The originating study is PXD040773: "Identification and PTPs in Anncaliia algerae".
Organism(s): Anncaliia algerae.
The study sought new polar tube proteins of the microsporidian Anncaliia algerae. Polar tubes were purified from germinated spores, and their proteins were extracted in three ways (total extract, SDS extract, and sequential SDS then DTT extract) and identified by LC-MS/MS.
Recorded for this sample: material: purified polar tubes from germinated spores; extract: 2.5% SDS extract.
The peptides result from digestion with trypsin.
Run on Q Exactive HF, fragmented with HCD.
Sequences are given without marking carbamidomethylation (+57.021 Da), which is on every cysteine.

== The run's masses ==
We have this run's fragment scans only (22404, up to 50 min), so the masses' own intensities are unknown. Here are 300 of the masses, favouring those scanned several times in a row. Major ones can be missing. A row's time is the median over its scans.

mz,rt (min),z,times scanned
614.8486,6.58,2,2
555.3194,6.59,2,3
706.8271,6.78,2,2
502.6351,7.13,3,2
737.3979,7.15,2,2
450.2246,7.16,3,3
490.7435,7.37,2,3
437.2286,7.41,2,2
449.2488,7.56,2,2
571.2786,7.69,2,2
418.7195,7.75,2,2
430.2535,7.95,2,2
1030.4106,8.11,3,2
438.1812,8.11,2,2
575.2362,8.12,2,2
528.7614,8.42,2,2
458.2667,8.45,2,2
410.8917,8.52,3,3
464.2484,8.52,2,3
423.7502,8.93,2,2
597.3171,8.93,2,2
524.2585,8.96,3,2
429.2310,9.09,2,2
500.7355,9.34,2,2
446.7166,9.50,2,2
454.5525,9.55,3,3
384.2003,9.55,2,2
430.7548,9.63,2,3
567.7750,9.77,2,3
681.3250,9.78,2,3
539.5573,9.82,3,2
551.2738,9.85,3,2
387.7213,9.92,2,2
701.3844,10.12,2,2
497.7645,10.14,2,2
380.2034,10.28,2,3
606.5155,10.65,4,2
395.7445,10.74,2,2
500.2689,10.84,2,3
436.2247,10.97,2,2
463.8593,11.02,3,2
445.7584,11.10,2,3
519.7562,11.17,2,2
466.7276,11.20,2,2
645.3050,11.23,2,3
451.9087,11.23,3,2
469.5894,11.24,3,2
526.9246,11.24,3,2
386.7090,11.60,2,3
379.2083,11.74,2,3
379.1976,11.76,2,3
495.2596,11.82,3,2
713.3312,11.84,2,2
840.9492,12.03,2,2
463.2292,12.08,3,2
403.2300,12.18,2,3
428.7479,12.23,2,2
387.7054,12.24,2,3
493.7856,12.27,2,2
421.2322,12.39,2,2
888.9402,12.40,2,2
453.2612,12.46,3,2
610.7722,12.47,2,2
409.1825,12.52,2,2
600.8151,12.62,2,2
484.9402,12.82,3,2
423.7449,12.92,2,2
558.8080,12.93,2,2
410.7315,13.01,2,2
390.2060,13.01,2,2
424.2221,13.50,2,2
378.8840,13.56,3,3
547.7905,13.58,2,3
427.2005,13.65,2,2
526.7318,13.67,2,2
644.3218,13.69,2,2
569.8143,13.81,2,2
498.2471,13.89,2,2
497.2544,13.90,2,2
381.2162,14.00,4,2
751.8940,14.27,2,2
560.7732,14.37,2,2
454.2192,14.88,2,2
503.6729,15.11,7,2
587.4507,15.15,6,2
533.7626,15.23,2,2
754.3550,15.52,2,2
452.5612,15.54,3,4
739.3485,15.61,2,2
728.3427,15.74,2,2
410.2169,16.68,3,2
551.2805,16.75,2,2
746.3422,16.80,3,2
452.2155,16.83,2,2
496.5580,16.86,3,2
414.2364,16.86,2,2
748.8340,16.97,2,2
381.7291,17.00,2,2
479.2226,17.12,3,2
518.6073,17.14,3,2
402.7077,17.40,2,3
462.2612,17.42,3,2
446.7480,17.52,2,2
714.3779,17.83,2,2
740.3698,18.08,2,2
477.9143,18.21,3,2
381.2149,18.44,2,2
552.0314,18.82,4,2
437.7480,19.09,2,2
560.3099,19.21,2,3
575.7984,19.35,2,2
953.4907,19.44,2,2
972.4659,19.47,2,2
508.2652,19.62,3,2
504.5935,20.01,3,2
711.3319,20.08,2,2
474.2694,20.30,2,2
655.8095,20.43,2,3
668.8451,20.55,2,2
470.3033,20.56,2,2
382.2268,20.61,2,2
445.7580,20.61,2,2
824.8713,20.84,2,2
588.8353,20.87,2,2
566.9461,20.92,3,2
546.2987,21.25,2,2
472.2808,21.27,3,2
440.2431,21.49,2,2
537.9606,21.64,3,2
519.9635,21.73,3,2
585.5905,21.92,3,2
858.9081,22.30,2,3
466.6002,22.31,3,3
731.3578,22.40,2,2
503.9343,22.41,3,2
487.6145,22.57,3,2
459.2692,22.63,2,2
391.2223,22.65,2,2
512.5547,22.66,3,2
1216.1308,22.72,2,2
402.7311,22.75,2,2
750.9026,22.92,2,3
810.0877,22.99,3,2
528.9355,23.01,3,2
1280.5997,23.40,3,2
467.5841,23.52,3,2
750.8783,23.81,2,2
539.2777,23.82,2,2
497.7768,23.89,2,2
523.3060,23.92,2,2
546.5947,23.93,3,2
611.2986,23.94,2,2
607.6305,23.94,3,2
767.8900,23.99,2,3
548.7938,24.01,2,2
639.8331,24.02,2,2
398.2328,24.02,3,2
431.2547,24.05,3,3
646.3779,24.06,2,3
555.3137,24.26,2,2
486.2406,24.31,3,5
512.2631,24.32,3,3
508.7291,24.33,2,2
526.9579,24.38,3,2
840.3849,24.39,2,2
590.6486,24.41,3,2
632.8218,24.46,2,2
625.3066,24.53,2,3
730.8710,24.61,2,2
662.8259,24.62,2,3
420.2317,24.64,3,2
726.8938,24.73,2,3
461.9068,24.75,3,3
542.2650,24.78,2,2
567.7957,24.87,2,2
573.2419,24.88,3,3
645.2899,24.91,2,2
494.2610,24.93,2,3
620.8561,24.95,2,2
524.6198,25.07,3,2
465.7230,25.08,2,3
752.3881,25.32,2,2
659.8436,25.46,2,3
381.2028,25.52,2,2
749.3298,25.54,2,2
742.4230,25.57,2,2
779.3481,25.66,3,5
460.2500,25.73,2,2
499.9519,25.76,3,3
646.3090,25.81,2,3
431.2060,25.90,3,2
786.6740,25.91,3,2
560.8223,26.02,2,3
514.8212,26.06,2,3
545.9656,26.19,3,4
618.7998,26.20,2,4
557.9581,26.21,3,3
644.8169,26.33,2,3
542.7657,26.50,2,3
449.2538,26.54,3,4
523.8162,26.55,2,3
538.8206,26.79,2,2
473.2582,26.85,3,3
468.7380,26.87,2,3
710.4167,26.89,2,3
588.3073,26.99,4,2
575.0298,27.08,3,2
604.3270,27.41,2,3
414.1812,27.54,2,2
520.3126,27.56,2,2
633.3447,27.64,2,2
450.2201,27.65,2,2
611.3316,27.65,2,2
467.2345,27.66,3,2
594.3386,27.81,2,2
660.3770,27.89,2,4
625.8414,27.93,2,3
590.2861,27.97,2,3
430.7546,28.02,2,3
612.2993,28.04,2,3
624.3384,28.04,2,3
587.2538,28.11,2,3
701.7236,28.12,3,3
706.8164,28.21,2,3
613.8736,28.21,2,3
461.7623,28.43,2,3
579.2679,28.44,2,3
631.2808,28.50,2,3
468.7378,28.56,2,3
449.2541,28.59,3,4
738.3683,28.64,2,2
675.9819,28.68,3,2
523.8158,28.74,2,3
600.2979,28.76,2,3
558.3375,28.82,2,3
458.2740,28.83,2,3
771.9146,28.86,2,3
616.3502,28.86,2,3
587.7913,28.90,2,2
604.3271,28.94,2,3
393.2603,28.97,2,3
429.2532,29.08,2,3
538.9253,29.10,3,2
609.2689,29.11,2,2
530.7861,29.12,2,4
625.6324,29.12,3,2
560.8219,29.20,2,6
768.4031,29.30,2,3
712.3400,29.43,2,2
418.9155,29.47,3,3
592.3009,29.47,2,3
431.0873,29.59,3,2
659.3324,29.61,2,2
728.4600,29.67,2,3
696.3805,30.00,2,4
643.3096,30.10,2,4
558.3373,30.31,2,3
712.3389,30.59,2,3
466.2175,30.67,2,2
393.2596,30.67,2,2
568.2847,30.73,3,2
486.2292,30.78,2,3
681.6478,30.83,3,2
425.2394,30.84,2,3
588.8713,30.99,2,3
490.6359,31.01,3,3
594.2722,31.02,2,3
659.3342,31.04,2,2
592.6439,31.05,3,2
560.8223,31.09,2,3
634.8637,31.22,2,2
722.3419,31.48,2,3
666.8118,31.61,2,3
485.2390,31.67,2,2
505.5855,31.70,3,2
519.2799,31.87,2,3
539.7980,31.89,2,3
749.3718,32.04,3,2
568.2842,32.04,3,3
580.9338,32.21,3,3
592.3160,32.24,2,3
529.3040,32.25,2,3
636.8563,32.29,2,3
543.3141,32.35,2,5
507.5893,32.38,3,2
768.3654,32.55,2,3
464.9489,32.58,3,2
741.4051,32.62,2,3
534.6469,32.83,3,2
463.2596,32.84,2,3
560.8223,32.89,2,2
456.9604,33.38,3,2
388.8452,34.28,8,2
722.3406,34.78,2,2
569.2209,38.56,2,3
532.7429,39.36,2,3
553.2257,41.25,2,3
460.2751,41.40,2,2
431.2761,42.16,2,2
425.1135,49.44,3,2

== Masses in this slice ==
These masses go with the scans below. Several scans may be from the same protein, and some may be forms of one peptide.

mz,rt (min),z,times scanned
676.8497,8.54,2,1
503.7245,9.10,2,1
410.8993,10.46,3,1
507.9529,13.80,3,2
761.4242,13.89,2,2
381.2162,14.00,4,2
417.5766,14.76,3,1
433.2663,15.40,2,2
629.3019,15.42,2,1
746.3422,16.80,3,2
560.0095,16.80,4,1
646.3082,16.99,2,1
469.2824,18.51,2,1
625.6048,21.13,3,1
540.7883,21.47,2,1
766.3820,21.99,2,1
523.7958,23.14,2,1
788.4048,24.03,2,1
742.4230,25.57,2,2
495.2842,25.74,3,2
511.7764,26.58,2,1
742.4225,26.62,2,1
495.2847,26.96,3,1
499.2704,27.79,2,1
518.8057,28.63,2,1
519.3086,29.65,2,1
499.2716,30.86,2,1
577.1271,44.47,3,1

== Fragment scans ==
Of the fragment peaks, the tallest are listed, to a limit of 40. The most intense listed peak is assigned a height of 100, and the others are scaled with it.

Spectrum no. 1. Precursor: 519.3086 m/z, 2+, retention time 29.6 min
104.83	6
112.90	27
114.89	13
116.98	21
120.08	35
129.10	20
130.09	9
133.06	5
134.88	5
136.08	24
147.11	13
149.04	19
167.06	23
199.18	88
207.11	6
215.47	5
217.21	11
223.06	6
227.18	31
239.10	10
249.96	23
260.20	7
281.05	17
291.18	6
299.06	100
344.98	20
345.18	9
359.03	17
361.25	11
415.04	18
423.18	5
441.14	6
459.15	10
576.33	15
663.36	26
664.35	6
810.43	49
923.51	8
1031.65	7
Peptide matches:
* LLFSSQTLK isolated at M+1: confident
From: Uncharacterized protein (H312_00414, A0A059F4X4)
Matched peaks: [(120.08, "Imm-F"), (129.10, "y1-H2O"), (130.09, "y1-NH3"), (147.11, "y1"), (199.18, "a2"), (227.18, "b2"), (260.20, "y2"), (361.25, "y3"), (576.33, "y5"), (663.36, "y6"), (810.43, "y7"), (923.51, "y8")]

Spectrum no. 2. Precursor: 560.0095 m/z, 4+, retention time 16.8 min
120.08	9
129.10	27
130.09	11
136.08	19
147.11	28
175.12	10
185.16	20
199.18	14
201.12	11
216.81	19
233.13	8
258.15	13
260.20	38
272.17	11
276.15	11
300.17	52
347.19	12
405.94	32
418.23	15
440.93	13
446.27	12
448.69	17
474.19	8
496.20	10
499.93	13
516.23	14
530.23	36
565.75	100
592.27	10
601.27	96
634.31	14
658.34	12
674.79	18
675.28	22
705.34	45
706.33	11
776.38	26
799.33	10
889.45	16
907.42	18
Peptide matches:
* SHRDESSPYAAM[+15.9949]LAATDAAEK: confident
From: 40S ribosomal protein S14 (H312_03417, A0A059EWV8)
Matched peaks: [(129.10, "y1-H2O"), (130.09, "y1-NH3"), (136.08, "Imm-Y"), (147.11, "y1"), (258.15, "y2-H2O"), (276.15, "y2"), (347.19, "y3"), (418.23, "y4"), (448.69, "b8++"), (516.23, "y5-NH3"), (530.23, "b9++"), (565.75, "b10++"), (592.27, "b11-H2O++"), (601.27, "b11++"), (634.31, "y6"), (674.79, "b12++"), (675.28, "b12++ 13C"), (705.34, "y7"), (776.38, "y8"), (799.33, "b7"), (889.45, "y9")]

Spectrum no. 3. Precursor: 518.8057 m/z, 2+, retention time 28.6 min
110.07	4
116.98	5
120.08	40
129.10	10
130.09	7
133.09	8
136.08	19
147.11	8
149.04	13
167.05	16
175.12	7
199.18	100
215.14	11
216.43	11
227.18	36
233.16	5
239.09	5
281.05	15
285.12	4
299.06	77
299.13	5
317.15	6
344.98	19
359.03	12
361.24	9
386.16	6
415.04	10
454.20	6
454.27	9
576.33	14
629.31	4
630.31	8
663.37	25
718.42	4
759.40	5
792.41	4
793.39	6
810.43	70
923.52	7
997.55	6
Peptide matches:
* LLFSSQTLK: probable
From: Uncharacterized protein (H312_00414, A0A059F4X4)
Matched peaks: [(120.08, "Imm-F"), (129.10, "y1-H2O"), (130.09, "y1-NH3"), (147.11, "y1"), (199.18, "a2"), (215.14, "int(TL)"), (227.18, "b2"), (299.13, "int(SQT-H2O)"), (317.15, "int(SQT)"), (361.24, "y3"), (576.33, "y5"), (663.37, "y6"), (759.40, "b7-H2O"), (810.43, "y7"), (923.52, "y8")]

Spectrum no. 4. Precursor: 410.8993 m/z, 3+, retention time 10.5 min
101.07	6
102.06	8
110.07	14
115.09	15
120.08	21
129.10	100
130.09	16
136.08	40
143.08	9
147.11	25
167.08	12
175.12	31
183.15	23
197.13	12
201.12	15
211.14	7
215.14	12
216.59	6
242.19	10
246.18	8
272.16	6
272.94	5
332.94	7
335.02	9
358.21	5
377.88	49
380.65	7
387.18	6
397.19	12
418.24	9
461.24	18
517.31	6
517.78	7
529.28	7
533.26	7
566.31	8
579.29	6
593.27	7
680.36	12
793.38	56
Peptide matches:
* VPLKPYDKDR: confident
From: Ribosomal protein S4 (H312_00789, A0A059F428)
Matched peaks: [(136.08, "Imm-Y"), (175.12, "y1"), (197.13, "b2"), (211.14, "b4-NH3++"), (377.88, "y9+++"), (397.19, "y6++"), (418.24, "y3"), (461.24, "y7++"), (517.78, "y8++"), (533.26, "y4"), (566.31, "y9++"), (793.38, "y6")]

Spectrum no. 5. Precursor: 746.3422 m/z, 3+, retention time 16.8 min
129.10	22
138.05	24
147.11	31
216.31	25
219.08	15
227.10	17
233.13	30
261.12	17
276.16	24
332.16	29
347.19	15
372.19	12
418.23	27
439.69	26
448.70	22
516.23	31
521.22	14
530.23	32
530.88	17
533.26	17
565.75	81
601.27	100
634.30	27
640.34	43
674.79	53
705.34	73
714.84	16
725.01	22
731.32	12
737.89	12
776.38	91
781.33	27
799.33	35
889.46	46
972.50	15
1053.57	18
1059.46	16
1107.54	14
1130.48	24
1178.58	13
The same neutral mass as scan 2, at another charge and at about the same time. Recurring here: scan 2's y1, y2, y3, y4, y6, y7, y8 and y9.
Peptide matches:
* SHRDESSPYAAM[+15.9949]LAATDAAEK: confident
From: 40S ribosomal protein S14 (H312_03417, A0A059EWV8)
Matched peaks: [(129.10, "y1-H2O"), (147.11, "y1"), (219.08, "int(AM[+15.9949])"), (233.13, "int(PY-CO)"), (261.12, "int(PY)"), (276.16, "y2"), (332.16, "int(PYA)"), (347.19, "y3"), (418.23, "y4"), (439.69, "b8-H2O++"), (448.70, "b8++"), (516.23, "y5-NH3"), (521.22, "b9-H2O++"), (530.23, "b9++"), (533.26, "y5"), (565.75, "b10++"), (601.27, "b11++"), (634.30, "y6"), (674.79, "b12++"), (705.34, "y7"), (725.01, "precursor-CH4SO+++"), (731.32, "b13++"), (776.38, "y8"), (781.33, "b7-H2O"), (799.33, "b7"), (889.46, "y9"), (972.50, "y10-CH4SO"), (1107.54, "y11"), (1130.48, "b10"), (1178.58, "y12")]

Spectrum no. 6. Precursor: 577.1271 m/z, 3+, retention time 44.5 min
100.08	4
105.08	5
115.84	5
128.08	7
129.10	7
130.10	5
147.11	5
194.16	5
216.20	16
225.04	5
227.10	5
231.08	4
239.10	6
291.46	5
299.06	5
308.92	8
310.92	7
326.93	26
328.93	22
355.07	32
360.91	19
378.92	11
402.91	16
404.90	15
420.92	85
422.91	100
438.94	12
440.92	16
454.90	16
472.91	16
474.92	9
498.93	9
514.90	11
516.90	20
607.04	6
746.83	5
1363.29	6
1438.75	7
Peptide matches: unknown

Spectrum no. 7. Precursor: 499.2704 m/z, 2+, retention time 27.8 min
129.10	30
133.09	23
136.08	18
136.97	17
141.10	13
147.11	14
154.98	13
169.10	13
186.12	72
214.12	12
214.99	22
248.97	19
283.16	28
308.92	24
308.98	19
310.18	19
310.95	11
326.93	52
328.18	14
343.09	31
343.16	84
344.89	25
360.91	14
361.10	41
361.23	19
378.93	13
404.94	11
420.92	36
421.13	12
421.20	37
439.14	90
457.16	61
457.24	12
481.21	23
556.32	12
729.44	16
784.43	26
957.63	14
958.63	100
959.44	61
Peptide matches:
* NVVEVFYK: probable
From: Mechanosensitive ion channel MscS domain-containing protein (H312_00329, A0A059F5Q6)
Matched peaks: [(129.10, "y1-H2O"), (136.08, "Imm-Y"), (147.11, "y1"), (186.12, "a2"), (214.12, "b2"), (310.18, "y2"), (457.24, "y3"), (556.32, "y4"), (784.43, "y6")]

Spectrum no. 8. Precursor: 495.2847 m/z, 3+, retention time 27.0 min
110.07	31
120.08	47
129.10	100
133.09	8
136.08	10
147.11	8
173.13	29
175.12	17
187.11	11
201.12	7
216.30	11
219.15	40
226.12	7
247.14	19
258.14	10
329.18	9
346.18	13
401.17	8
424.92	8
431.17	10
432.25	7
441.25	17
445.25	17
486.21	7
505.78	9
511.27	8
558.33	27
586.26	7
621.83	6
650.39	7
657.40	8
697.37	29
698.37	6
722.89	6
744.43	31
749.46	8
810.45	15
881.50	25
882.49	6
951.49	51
Peptide matches:
* VFVSGLAISVHQAR: probable
From: Ribosomal protein S4 (H312_00789, A0A059F428)
Matched peaks: [(110.07, "Imm-H"), (120.08, "Imm-F"), (175.12, "y1"), (219.15, "a2"), (247.14, "b2"), (258.14, "int(SGL)"), (329.18, "int(SGLA)"), (432.25, "y8-H2O++"), (441.25, "y8++"), (511.27, "y4"), (697.37, "y6"), (810.45, "y7"), (881.50, "y8")]

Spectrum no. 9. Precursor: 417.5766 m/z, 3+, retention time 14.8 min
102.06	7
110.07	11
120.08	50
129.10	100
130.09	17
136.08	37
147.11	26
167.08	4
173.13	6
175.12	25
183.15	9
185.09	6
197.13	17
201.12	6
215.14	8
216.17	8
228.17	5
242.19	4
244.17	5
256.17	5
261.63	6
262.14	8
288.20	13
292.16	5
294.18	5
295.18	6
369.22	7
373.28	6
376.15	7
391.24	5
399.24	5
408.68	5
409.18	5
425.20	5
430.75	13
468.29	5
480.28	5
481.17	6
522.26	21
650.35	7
Peptide matches:
* YKVPLKPYDK: confident
From: Ribosomal protein S4 (H312_00789, A0A059F428)
Matched peaks: [(129.10, "y1-H2O"), (130.09, "y1-NH3"), (136.08, "Imm-Y"), (147.11, "y1"), (261.63, "y4++"), (262.14, "y2"), (292.16, "b2"), (376.15, "int(PYD)"), (391.24, "b3"), (425.20, "y3"), (430.75, "y7++"), (480.28, "y8++"), (522.26, "y4"), (650.35, "y5")]

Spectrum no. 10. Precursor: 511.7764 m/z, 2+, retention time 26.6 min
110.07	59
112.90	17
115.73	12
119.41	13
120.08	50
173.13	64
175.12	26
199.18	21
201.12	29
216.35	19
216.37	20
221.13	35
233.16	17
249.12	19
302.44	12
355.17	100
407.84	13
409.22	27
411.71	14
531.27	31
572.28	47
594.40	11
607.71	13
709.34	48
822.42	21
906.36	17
Peptide matches:
* SLLHYFSR: confident
From: Ribosomal protein S9 (H312_00476, A0A059F4S4)
Matched peaks: [(110.07, "Imm-H"), (120.08, "Imm-F"), (173.13, "a2"), (175.12, "y1"), (201.12, "b2"), (355.17, "y5++"), (409.22, "y3"), (411.71, "y6++"), (572.28, "y4"), (709.34, "y5"), (822.42, "y6")]

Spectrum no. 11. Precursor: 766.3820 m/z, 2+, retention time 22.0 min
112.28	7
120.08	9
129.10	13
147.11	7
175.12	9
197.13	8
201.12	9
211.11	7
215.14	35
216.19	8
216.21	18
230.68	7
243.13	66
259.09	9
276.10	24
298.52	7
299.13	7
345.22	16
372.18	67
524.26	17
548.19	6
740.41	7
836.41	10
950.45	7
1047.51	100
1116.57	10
Peptide matches:
* LEELPNSSTTDLGR: confident
From: Uncharacterized protein (H312_03129, A0A059EWT6)
Matched peaks: [(175.12, "y1"), (215.14, "a2"), (243.13, "b2"), (259.09, "int(EE)"), (299.13, "int(PNS)"), (345.22, "y3"), (372.18, "b3"), (524.26, "y10++"), (836.41, "y8"), (950.45, "y9"), (1047.51, "y10")]

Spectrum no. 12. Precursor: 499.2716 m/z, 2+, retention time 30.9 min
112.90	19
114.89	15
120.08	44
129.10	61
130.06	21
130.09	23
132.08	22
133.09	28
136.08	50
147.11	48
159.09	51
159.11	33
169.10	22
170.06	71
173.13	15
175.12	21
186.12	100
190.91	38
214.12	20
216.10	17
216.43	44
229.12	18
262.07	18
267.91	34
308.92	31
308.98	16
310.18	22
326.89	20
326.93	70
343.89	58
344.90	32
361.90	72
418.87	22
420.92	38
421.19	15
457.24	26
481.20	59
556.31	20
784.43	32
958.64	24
The same precursor as scan 7, but 3 min later. Shared peaks include that scan's b2, y1, y2, y3, y4 and y6.
Peptide matches:
* NVVEVFYK: probable
From: Mechanosensitive ion channel MscS domain-containing protein (H312_00329, A0A059F5Q6)
Matched peaks: [(120.08, "Imm-F"), (129.10, "y1-H2O"), (130.09, "y1-NH3"), (136.08, "Imm-Y"), (147.11, "y1"), (186.12, "a2"), (214.12, "b2"), (310.18, "y2"), (457.24, "y3"), (556.31, "y4"), (784.43, "y6")]

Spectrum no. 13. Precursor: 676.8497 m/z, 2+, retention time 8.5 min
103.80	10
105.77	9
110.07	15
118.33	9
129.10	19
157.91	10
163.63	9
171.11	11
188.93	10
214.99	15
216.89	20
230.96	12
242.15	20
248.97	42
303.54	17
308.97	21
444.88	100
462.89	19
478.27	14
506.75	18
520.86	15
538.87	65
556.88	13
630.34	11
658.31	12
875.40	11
Peptide matches:
* AVAVHGGVSADNQK: probable
From: RNA helicase (H312_01872, A0A059F0M0)
Matched peaks: [(110.07, "Imm-H"), (129.10, "y1-H2O"), (171.11, "b2"), (242.15, "b3"), (478.27, "b5"), (506.75, "y10++"), (875.40, "y9")]

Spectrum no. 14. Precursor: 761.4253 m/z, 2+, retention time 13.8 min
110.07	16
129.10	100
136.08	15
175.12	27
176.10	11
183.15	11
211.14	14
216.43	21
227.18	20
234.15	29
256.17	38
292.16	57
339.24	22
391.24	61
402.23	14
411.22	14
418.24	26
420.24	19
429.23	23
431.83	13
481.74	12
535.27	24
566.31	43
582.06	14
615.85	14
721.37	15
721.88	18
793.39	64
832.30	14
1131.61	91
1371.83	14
Against scan 9, the neutral mass is about 271.13 Da heavier. Recurring here: scan 9's b2 and b3. Moved by the same mass, divided by the ion's charge: that scan's y1 to 418.24 (y3 here), y4 to 793.39 (y6 here), y7++ to 566.31 (y9++ here), y8++ to 615.85 (y10++ here).
Peptide matches:
* YKVPLKPYDKDR: probable
From: Ribosomal protein S4 (H312_00789, A0A059F428)
Matched peaks: [(136.08, "Imm-Y"), (175.12, "y1"), (183.15, "int(PL-CO)"), (211.14, "int(PL)"), (292.16, "b2"), (339.24, "int(PLK)"), (391.24, "b3"), (418.24, "y3"), (566.31, "y9++"), (615.85, "y10++"), (793.39, "y6"), (1131.61, "y9")]

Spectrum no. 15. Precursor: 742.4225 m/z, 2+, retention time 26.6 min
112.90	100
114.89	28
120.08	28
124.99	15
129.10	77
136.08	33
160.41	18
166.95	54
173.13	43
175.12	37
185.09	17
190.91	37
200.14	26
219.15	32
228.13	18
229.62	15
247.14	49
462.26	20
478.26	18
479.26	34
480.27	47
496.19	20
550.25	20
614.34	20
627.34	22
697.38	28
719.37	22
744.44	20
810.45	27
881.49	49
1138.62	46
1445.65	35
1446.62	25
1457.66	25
The same neutral mass as scan 8, in a different charge state and at about the same time. Shared peaks include that scan's b2, y1, y6, y7 and y8.
Peptide matches:
* VFVSGLAISVHQAR: probable
From: Ribosomal protein S4 (H312_00789, A0A059F428)
Matched peaks: [(120.08, "Imm-F"), (175.12, "y1"), (219.15, "a2"), (247.14, "b2"), (697.38, "y6"), (810.45, "y7"), (881.49, "y8"), (1138.62, "y11")]

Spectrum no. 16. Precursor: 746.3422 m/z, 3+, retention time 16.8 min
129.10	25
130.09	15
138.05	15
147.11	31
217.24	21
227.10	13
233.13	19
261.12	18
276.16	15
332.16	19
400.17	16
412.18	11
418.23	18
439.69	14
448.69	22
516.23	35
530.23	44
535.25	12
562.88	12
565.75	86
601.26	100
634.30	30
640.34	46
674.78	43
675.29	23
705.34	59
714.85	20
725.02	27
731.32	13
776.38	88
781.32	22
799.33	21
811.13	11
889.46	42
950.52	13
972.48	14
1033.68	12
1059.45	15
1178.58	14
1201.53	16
The same precursor as scan 5 and at about the same time. Recurring here: scan 5's y1, y2, y4, y6, y7, y8, y9 and y12.
Peptide matches:
* SHRDESSPYAAM[+15.9949]LAATDAAEK: confident
From: 40S ribosomal protein S14 (H312_03417, A0A059EWV8)
Matched peaks: [(129.10, "y1-H2O"), (130.09, "y1-NH3"), (147.11, "y1"), (233.13, "int(PY-CO)"), (261.12, "int(PY)"), (276.16, "y2"), (332.16, "int(PYA)"), (400.17, "b7++"), (418.23, "y4"), (439.69, "b8-H2O++"), (448.69, "b8++"), (516.23, "y5-NH3"), (530.23, "b9++"), (565.75, "b10++"), (601.26, "b11++"), (634.30, "y6"), (674.78, "b12++"), (705.34, "y7"), (731.32, "b13++"), (776.38, "y8"), (781.32, "b7-H2O"), (799.33, "b7"), (889.46, "y9"), (1059.45, "b9"), (1178.58, "y12"), (1201.53, "b11")]

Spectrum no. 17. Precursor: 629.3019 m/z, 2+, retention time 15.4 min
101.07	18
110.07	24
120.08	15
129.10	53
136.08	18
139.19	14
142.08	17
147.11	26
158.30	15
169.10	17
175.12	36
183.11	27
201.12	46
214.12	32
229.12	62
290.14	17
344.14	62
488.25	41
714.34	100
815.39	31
Peptide matches:
* VEDVTPEPTDR: confident
From: 40S ribosomal protein S14 (H312_03417, A0A059EWV8)
Matched peaks: [(175.12, "y1"), (201.12, "a2"), (229.12, "b2"), (290.14, "y2"), (344.14, "b3"), (488.25, "y4"), (714.34, "y6"), (815.39, "y7")]

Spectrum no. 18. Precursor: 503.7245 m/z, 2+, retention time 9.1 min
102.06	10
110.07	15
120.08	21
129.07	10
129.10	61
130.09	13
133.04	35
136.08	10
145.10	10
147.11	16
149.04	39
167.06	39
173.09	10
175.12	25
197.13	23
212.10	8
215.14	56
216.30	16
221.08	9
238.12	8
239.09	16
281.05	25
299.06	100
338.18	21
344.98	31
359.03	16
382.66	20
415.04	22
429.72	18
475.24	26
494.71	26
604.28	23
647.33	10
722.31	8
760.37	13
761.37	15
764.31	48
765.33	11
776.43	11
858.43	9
Peptide matches:
* EICEHYR: confident
From: RNA helicase (H312_02876, A0A059EYA8)
Matched peaks: [(102.06, "a1"), (110.07, "Imm-H"), (133.04, "Imm-C(cam)"), (136.08, "Imm-Y"), (175.12, "y1"), (215.14, "a2"), (338.18, "y2"), (382.66, "y5++"), (475.24, "y3"), (494.71, "precursor-H2O++"), (604.28, "y4"), (764.31, "y5")]

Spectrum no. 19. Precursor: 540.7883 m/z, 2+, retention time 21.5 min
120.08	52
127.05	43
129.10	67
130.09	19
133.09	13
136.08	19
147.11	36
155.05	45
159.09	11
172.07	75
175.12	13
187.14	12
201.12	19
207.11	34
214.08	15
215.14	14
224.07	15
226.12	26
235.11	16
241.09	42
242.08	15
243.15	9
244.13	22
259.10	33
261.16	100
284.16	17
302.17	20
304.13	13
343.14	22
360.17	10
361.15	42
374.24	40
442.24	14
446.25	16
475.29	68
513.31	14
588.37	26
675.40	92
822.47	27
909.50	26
Peptide matches:
* GNSFSITINK: confident
From: Ribosomal protein S9 (H312_00476, A0A059F4S4)
Matched peaks: [(120.08, "Imm-F"), (129.10, "y1-H2O"), (130.09, "y1-NH3"), (147.11, "y1"), (155.05, "b2-NH3"), (172.07, "b2"), (187.14, "int(IT-CO)"), (201.12, "int(SI)"), (207.11, "int(SF-CO)"), (215.14, "int(IT)"), (235.11, "int(SF)"), (241.09, "b3-H2O"), (242.08, "b3-NH3"), (243.15, "y2-H2O"), (244.13, "y2-NH3"), (259.10, "b3"), (261.16, "y2"), (284.16, "int(SIT-H2O)"), (302.17, "int(SIT)"), (374.24, "y3"), (446.25, "y8-H2O++"), (475.29, "y4"), (588.37, "y5"), (675.40, "y6"), (822.47, "y7"), (909.50, "y8")]

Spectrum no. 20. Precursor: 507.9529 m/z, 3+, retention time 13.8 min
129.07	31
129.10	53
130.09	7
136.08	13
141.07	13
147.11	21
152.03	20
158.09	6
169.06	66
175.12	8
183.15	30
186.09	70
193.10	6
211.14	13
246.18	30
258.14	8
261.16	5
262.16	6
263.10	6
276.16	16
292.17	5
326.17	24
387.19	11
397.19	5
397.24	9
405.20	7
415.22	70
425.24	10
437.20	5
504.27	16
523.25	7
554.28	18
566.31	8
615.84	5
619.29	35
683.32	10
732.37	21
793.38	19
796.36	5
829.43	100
Same neutral mass as scan 14, in a different charge state and at about the same time. Recurring here: that scan's b2, y1, y6, y9++ and y10++.
Peptide matches:
* YKVPLKPYDKDR: probable
From: Ribosomal protein S4 (H312_00789, A0A059F428)
Matched peaks: [(136.08, "Imm-Y"), (158.09, "y1-NH3"), (175.12, "y1"), (292.17, "b2"), (397.19, "y6++"), (566.31, "y9++"), (615.84, "y10++"), (793.38, "y6")]

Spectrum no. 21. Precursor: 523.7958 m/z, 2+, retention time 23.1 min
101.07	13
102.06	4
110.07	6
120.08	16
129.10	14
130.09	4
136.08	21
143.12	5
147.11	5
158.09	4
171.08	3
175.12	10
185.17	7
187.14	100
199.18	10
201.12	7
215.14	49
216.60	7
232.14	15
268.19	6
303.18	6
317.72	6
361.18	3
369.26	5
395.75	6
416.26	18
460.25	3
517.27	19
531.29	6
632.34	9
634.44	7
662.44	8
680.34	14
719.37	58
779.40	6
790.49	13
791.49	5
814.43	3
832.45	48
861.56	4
Peptide matches:
* TLISTDIAGR: confident
From: RNA helicase (H312_02876, A0A059EYA8)
Matched peaks: [(158.09, "y1-NH3"), (175.12, "y1"), (187.14, "a2"), (201.12, "int(IS)"), (215.14, "b2"), (232.14, "y2"), (303.18, "y3"), (416.26, "y4"), (531.29, "y5"), (632.34, "y6"), (719.37, "y7"), (832.45, "y8")]

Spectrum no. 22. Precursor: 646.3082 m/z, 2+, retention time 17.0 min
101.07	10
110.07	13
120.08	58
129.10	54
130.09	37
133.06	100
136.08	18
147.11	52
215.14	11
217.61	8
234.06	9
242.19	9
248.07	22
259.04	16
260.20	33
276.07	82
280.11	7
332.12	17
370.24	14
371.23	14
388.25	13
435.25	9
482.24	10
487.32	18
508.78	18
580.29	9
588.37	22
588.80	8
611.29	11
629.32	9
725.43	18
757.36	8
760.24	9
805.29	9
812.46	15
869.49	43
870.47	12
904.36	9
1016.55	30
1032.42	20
Peptide matches:
* DCFGSHTVQLK: confident
From: 6-phosphogluconate dehydrogenase, decarboxylating (H312_03375, A0A059EW14)
Matched peaks: [(101.07, "Imm-Q"), (110.07, "Imm-H"), (120.08, "Imm-F"), (129.10, "y1-H2O"), (130.09, "y1-NH3"), (147.11, "y1"), (242.19, "y2-H2O"), (248.07, "a2"), (260.20, "y2"), (276.07, "b2"), (370.24, "y3-H2O"), (371.23, "y3-NH3"), (388.25, "y3"), (435.25, "y8++"), (487.32, "y4"), (508.78, "y9++"), (580.29, "y10-NH3++"), (588.37, "y5"), (588.80, "y10++"), (725.43, "y6"), (805.29, "b7"), (812.46, "y7"), (869.49, "y8"), (904.36, "b8"), (1016.55, "y9"), (1032.42, "b9")]

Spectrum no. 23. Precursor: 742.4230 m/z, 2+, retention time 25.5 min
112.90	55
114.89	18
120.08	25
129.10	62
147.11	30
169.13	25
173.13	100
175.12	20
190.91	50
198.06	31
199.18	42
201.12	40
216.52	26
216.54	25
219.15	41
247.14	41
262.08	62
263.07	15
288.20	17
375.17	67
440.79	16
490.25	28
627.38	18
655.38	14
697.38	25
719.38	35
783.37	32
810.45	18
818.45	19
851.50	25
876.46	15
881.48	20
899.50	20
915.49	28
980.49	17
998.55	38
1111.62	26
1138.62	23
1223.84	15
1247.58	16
The same neutral mass as scan 8, in a different charge state. Recurring here: scan 8's b2, y1, y6, y7 and y8.
Peptide matches:
* VFVSGLAISVHQAR: probable
From: Ribosomal protein S4 (H312_00789, A0A059F428)
Matched peaks: [(120.08, "Imm-F"), (175.12, "y1"), (219.15, "a2"), (247.14, "b2"), (655.38, "b13++"), (697.38, "y6"), (810.45, "y7"), (881.48, "y8"), (1138.62, "y11")]

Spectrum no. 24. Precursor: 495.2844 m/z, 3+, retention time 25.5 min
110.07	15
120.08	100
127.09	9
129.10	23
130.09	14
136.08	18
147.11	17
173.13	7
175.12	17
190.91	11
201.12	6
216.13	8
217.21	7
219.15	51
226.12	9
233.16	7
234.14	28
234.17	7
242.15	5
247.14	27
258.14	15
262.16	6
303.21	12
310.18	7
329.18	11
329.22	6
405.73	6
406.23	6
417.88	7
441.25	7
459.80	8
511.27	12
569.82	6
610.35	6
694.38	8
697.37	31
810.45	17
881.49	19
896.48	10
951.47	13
Same neutral mass as scan 23, in a different charge state and at about the same time. The peaks in common include that scan's b2, y1, y6, y7 and y8.
Peptide matches:
* VFVSGLAISVHQAR: confident
From: Ribosomal protein S4 (H312_00789, A0A059F428)
Matched peaks: [(110.07, "Imm-H"), (120.08, "Imm-F"), (173.13, "int(IS-CO)"), (175.12, "y1"), (201.12, "int(IS)"), (219.15, "a2"), (242.15, "int(GLA)"), (247.14, "b2"), (258.14, "int(SGL)"), (329.18, "int(SGLA)"), (405.73, "y7++"), (441.25, "y8++"), (511.27, "y4"), (569.82, "y11++"), (610.35, "y5"), (697.37, "y6"), (810.45, "y7"), (881.49, "y8")]

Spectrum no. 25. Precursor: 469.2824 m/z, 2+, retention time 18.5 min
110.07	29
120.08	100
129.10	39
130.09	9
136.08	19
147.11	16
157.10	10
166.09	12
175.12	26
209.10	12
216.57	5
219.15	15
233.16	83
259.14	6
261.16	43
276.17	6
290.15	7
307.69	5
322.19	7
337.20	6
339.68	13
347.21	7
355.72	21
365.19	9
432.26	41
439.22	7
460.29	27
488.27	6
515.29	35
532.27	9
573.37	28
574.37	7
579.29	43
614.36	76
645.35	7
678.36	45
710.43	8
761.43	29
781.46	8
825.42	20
Peptide matches:
* GVAHILATR: confident
From: 40S ribosomal protein S14 (H312_03417, A0A059EWV8)
Matched peaks: [(110.07, "Imm-H"), (129.10, "a2"), (157.10, "b2"), (175.12, "y1"), (259.14, "y2-NH3"), (276.17, "y2"), (322.19, "int(AHI)"), (337.20, "a4"), (347.21, "y3"), (355.72, "y6++"), (365.19, "b4"), (432.26, "y8-NH3++"), (460.29, "y4"), (573.37, "y5"), (710.43, "y6"), (781.46, "y7")]

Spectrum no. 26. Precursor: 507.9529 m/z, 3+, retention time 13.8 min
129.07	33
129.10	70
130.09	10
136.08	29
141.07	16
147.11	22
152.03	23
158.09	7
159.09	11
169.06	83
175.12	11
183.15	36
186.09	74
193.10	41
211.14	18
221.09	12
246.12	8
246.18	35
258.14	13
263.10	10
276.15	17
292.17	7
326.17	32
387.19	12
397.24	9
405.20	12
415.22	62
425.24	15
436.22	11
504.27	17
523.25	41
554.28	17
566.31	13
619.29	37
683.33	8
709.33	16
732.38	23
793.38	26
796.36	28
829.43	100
Same precursor as scan 20 and at about the same time. Shared peaks include scan 20's b2, y1, y6 and y9++.
Peptide matches:
* YKVPLKPYDKDR: probable
From: Ribosomal protein S4 (H312_00789, A0A059F428)
Matched peaks: [(136.08, "Imm-Y"), (158.09, "y1-NH3"), (175.12, "y1"), (292.17, "b2"), (566.31, "y9++"), (793.38, "y6")]

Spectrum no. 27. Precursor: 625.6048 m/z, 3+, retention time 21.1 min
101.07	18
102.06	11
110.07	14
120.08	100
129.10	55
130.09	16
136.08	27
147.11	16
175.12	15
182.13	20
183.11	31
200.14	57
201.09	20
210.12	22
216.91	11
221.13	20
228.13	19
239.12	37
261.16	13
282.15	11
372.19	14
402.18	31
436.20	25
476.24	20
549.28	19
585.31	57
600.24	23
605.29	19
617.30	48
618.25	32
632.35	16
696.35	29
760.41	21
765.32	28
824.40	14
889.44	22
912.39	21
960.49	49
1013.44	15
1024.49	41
Peptide matches:
* THYSEPFTFCESQNK: confident
From: Uncharacterized protein (H312_02244, A0A059EZP6)
Matched peaks: [(101.07, "Imm-Q"), (102.06, "Imm-E"), (110.07, "Imm-H"), (120.08, "Imm-F"), (129.10, "y1-H2O"), (130.09, "y1-NH3"), (136.08, "Imm-Y"), (147.11, "y1"), (239.12, "b2"), (261.16, "y2"), (402.18, "b3"), (476.24, "y4"), (600.24, "b5-H2O"), (605.29, "y5"), (618.25, "b5"), (765.32, "y6"), (912.39, "y7"), (1013.44, "y8")]

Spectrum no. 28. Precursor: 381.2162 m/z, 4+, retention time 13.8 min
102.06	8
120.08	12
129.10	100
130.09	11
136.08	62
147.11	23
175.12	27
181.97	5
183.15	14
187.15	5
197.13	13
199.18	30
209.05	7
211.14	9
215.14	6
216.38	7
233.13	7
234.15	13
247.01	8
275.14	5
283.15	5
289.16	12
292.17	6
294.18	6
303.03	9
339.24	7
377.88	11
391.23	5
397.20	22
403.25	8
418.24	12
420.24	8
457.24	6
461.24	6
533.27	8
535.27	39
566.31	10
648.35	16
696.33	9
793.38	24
Same neutral mass as scan 14, at another charge and at about the same time. Shared peaks include scan 14's b2, b3, y1, y3, y6 and y9++.
Peptide matches:
* YKVPLKPYDKDR: confident
From: Ribosomal protein S4 (H312_00789, A0A059F428)
Matched peaks: [(136.08, "Imm-Y"), (175.12, "y1"), (275.14, "b2-NH3"), (292.17, "b2"), (339.24, "int(PLK)"), (377.88, "y9+++"), (391.23, "b3"), (397.20, "y6++"), (418.24, "y3"), (461.24, "y7++"), (533.27, "y4"), (566.31, "y9++"), (696.33, "y5"), (793.38, "y6")]

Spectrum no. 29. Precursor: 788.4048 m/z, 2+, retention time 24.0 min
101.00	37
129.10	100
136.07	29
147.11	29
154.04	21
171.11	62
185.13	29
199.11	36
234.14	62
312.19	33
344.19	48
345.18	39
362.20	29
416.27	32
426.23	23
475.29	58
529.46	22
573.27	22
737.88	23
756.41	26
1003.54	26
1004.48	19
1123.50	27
Peptide matches:
* TPLNM[+15.9949]TENALLQSK: confident
From: Ribosomal protein S9 (H312_00476, A0A059F4S4)
Matched peaks: [(129.10, "y1-H2O"), (147.11, "y1"), (171.11, "a2"), (185.13, "int(AL)"), (199.11, "b2"), (234.14, "y2"), (312.19, "b3"), (344.19, "y3-H2O"), (345.18, "y3-NH3"), (362.20, "y3"), (426.23, "b4"), (475.29, "y4"), (573.27, "b5"), (737.88, "y13++"), (756.41, "precursor-CH4SO++"), (1003.54, "y9")]

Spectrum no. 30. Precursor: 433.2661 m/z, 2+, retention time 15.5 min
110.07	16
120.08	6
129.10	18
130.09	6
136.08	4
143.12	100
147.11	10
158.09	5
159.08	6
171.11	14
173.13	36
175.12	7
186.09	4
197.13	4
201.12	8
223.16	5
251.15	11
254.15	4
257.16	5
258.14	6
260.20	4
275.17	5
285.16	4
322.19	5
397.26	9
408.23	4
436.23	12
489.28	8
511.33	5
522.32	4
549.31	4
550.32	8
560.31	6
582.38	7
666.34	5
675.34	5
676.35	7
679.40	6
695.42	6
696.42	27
Peptide matches:
* GINALHIK: likely
From: 40S ribosomal protein S14 (H312_03417, A0A059EWV8), if the peptide is right
Matched peaks: [(110.07, "Imm-H"), (129.10, "y1-H2O"), (130.09, "y1-NH3"), (143.12, "a2"), (147.11, "y1"), (158.09, "int(NA-CO)"), (171.11, "b2"), (186.09, "int(NA)"), (223.16, "int(LH-CO)"), (251.15, "int(LH)"), (257.16, "a3"), (260.20, "y2"), (285.16, "b3"), (322.19, "int(ALH)"), (397.26, "y3"), (436.23, "int(NALH)"), (695.42, "y6")]

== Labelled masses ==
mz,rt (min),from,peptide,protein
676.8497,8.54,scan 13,AVAVHGGVSADNQK,RNA helicase (A0A059F0M0)
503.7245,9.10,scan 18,EICEHYR,RNA helicase (A0A059EYA8)
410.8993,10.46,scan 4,VPLKPYDKDR,Ribosomal protein S4 (A0A059F428)
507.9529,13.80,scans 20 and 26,YKVPLKPYDKDR,Ribosomal protein S4 (A0A059F428)
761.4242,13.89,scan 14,YKVPLKPYDKDR,Ribosomal protein S4 (A0A059F428)
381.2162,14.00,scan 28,YKVPLKPYDKDR,Ribosomal protein S4 (A0A059F428)
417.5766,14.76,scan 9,YKVPLKPYDK,Ribosomal protein S4 (A0A059F428)
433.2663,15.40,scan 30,GINALHIK (uncertain),"40S ribosomal protein S14 (A0A059EWV8), if the peptide is right"
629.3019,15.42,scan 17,VEDVTPEPTDR,40S ribosomal protein S14 (A0A059EWV8)
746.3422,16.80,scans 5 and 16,SHRDESSPYAAM[+15.9949]LAATDAAEK,40S ribosomal protein S14 (A0A059EWV8)
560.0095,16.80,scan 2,SHRDESSPYAAM[+15.9949]LAATDAAEK,40S ribosomal protein S14 (A0A059EWV8)
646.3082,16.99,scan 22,DCFGSHTVQLK,"6-phosphogluconate dehydrogenase, decarboxylating (A0A059EW14)"
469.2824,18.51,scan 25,GVAHILATR,40S ribosomal protein S14 (A0A059EWV8)
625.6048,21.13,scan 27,THYSEPFTFCESQNK,Uncharacterized protein (A0A059EZP6)
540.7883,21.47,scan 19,GNSFSITINK,Ribosomal protein S9 (A0A059F4S4)
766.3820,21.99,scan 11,LEELPNSSTTDLGR,Uncharacterized protein (A0A059EWT6)
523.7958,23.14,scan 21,TLISTDIAGR,RNA helicase (A0A059EYA8)
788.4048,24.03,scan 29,TPLNM[+15.9949]TENALLQSK,Ribosomal protein S9 (A0A059F4S4)
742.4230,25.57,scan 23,VFVSGLAISVHQAR,Ribosomal protein S4 (A0A059F428)
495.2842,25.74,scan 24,VFVSGLAISVHQAR,Ribosomal protein S4 (A0A059F428)
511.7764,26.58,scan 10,SLLHYFSR,Ribosomal protein S9 (A0A059F4S4)
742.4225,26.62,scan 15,VFVSGLAISVHQAR,Ribosomal protein S4 (A0A059F428)
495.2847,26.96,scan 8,VFVSGLAISVHQAR,Ribosomal protein S4 (A0A059F428)
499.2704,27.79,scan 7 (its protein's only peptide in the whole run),NVVEVFYK,Mechanosensitive ion channel MscS domain-containing protein (A0A059F5Q6) (rests on one peptide)
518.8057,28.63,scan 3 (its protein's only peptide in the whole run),LLFSSQTLK,Uncharacterized protein (A0A059F4X4) (rests on one peptide)
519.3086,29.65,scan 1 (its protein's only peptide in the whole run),LLFSSQTLK isolated at M+1,Uncharacterized protein (A0A059F4X4) (rests on one peptide)
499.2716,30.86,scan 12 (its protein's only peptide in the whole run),NVVEVFYK,Mechanosensitive ion channel MscS domain-containing protein (A0A059F5Q6) (rests on one peptide)
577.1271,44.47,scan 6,unknown,-

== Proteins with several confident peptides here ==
- Scans 2, 5, 16, 17 and 25: 3 peptides of 40S ribosomal protein S14 (H312_03417, A0A059EWV8). These scans cover residues 14-22, 49-69 and 115-125 of its 137 residues. Scan 30 may belong here too.
- Scans 4, 8, 9, 14, 15, 20, 23, 24, 26 and 28: 4 peptides of Ribosomal protein S4 (H312_00789, A0A059F428). These scans cover residues 10-21 and 118-131 of its 186 residues.
- Scans 10, 19 and 29: 3 peptides of Ribosomal protein S9 (H312_00476, A0A059F4S4). These scans cover residues 21-44 and 85-92 of its 140 residues.
- Scans 18 and 21: 2 peptides of RNA helicase (H312_02876, A0A059EYA8). These scans cover residues 5-14 and 67-73 of its 86 residues.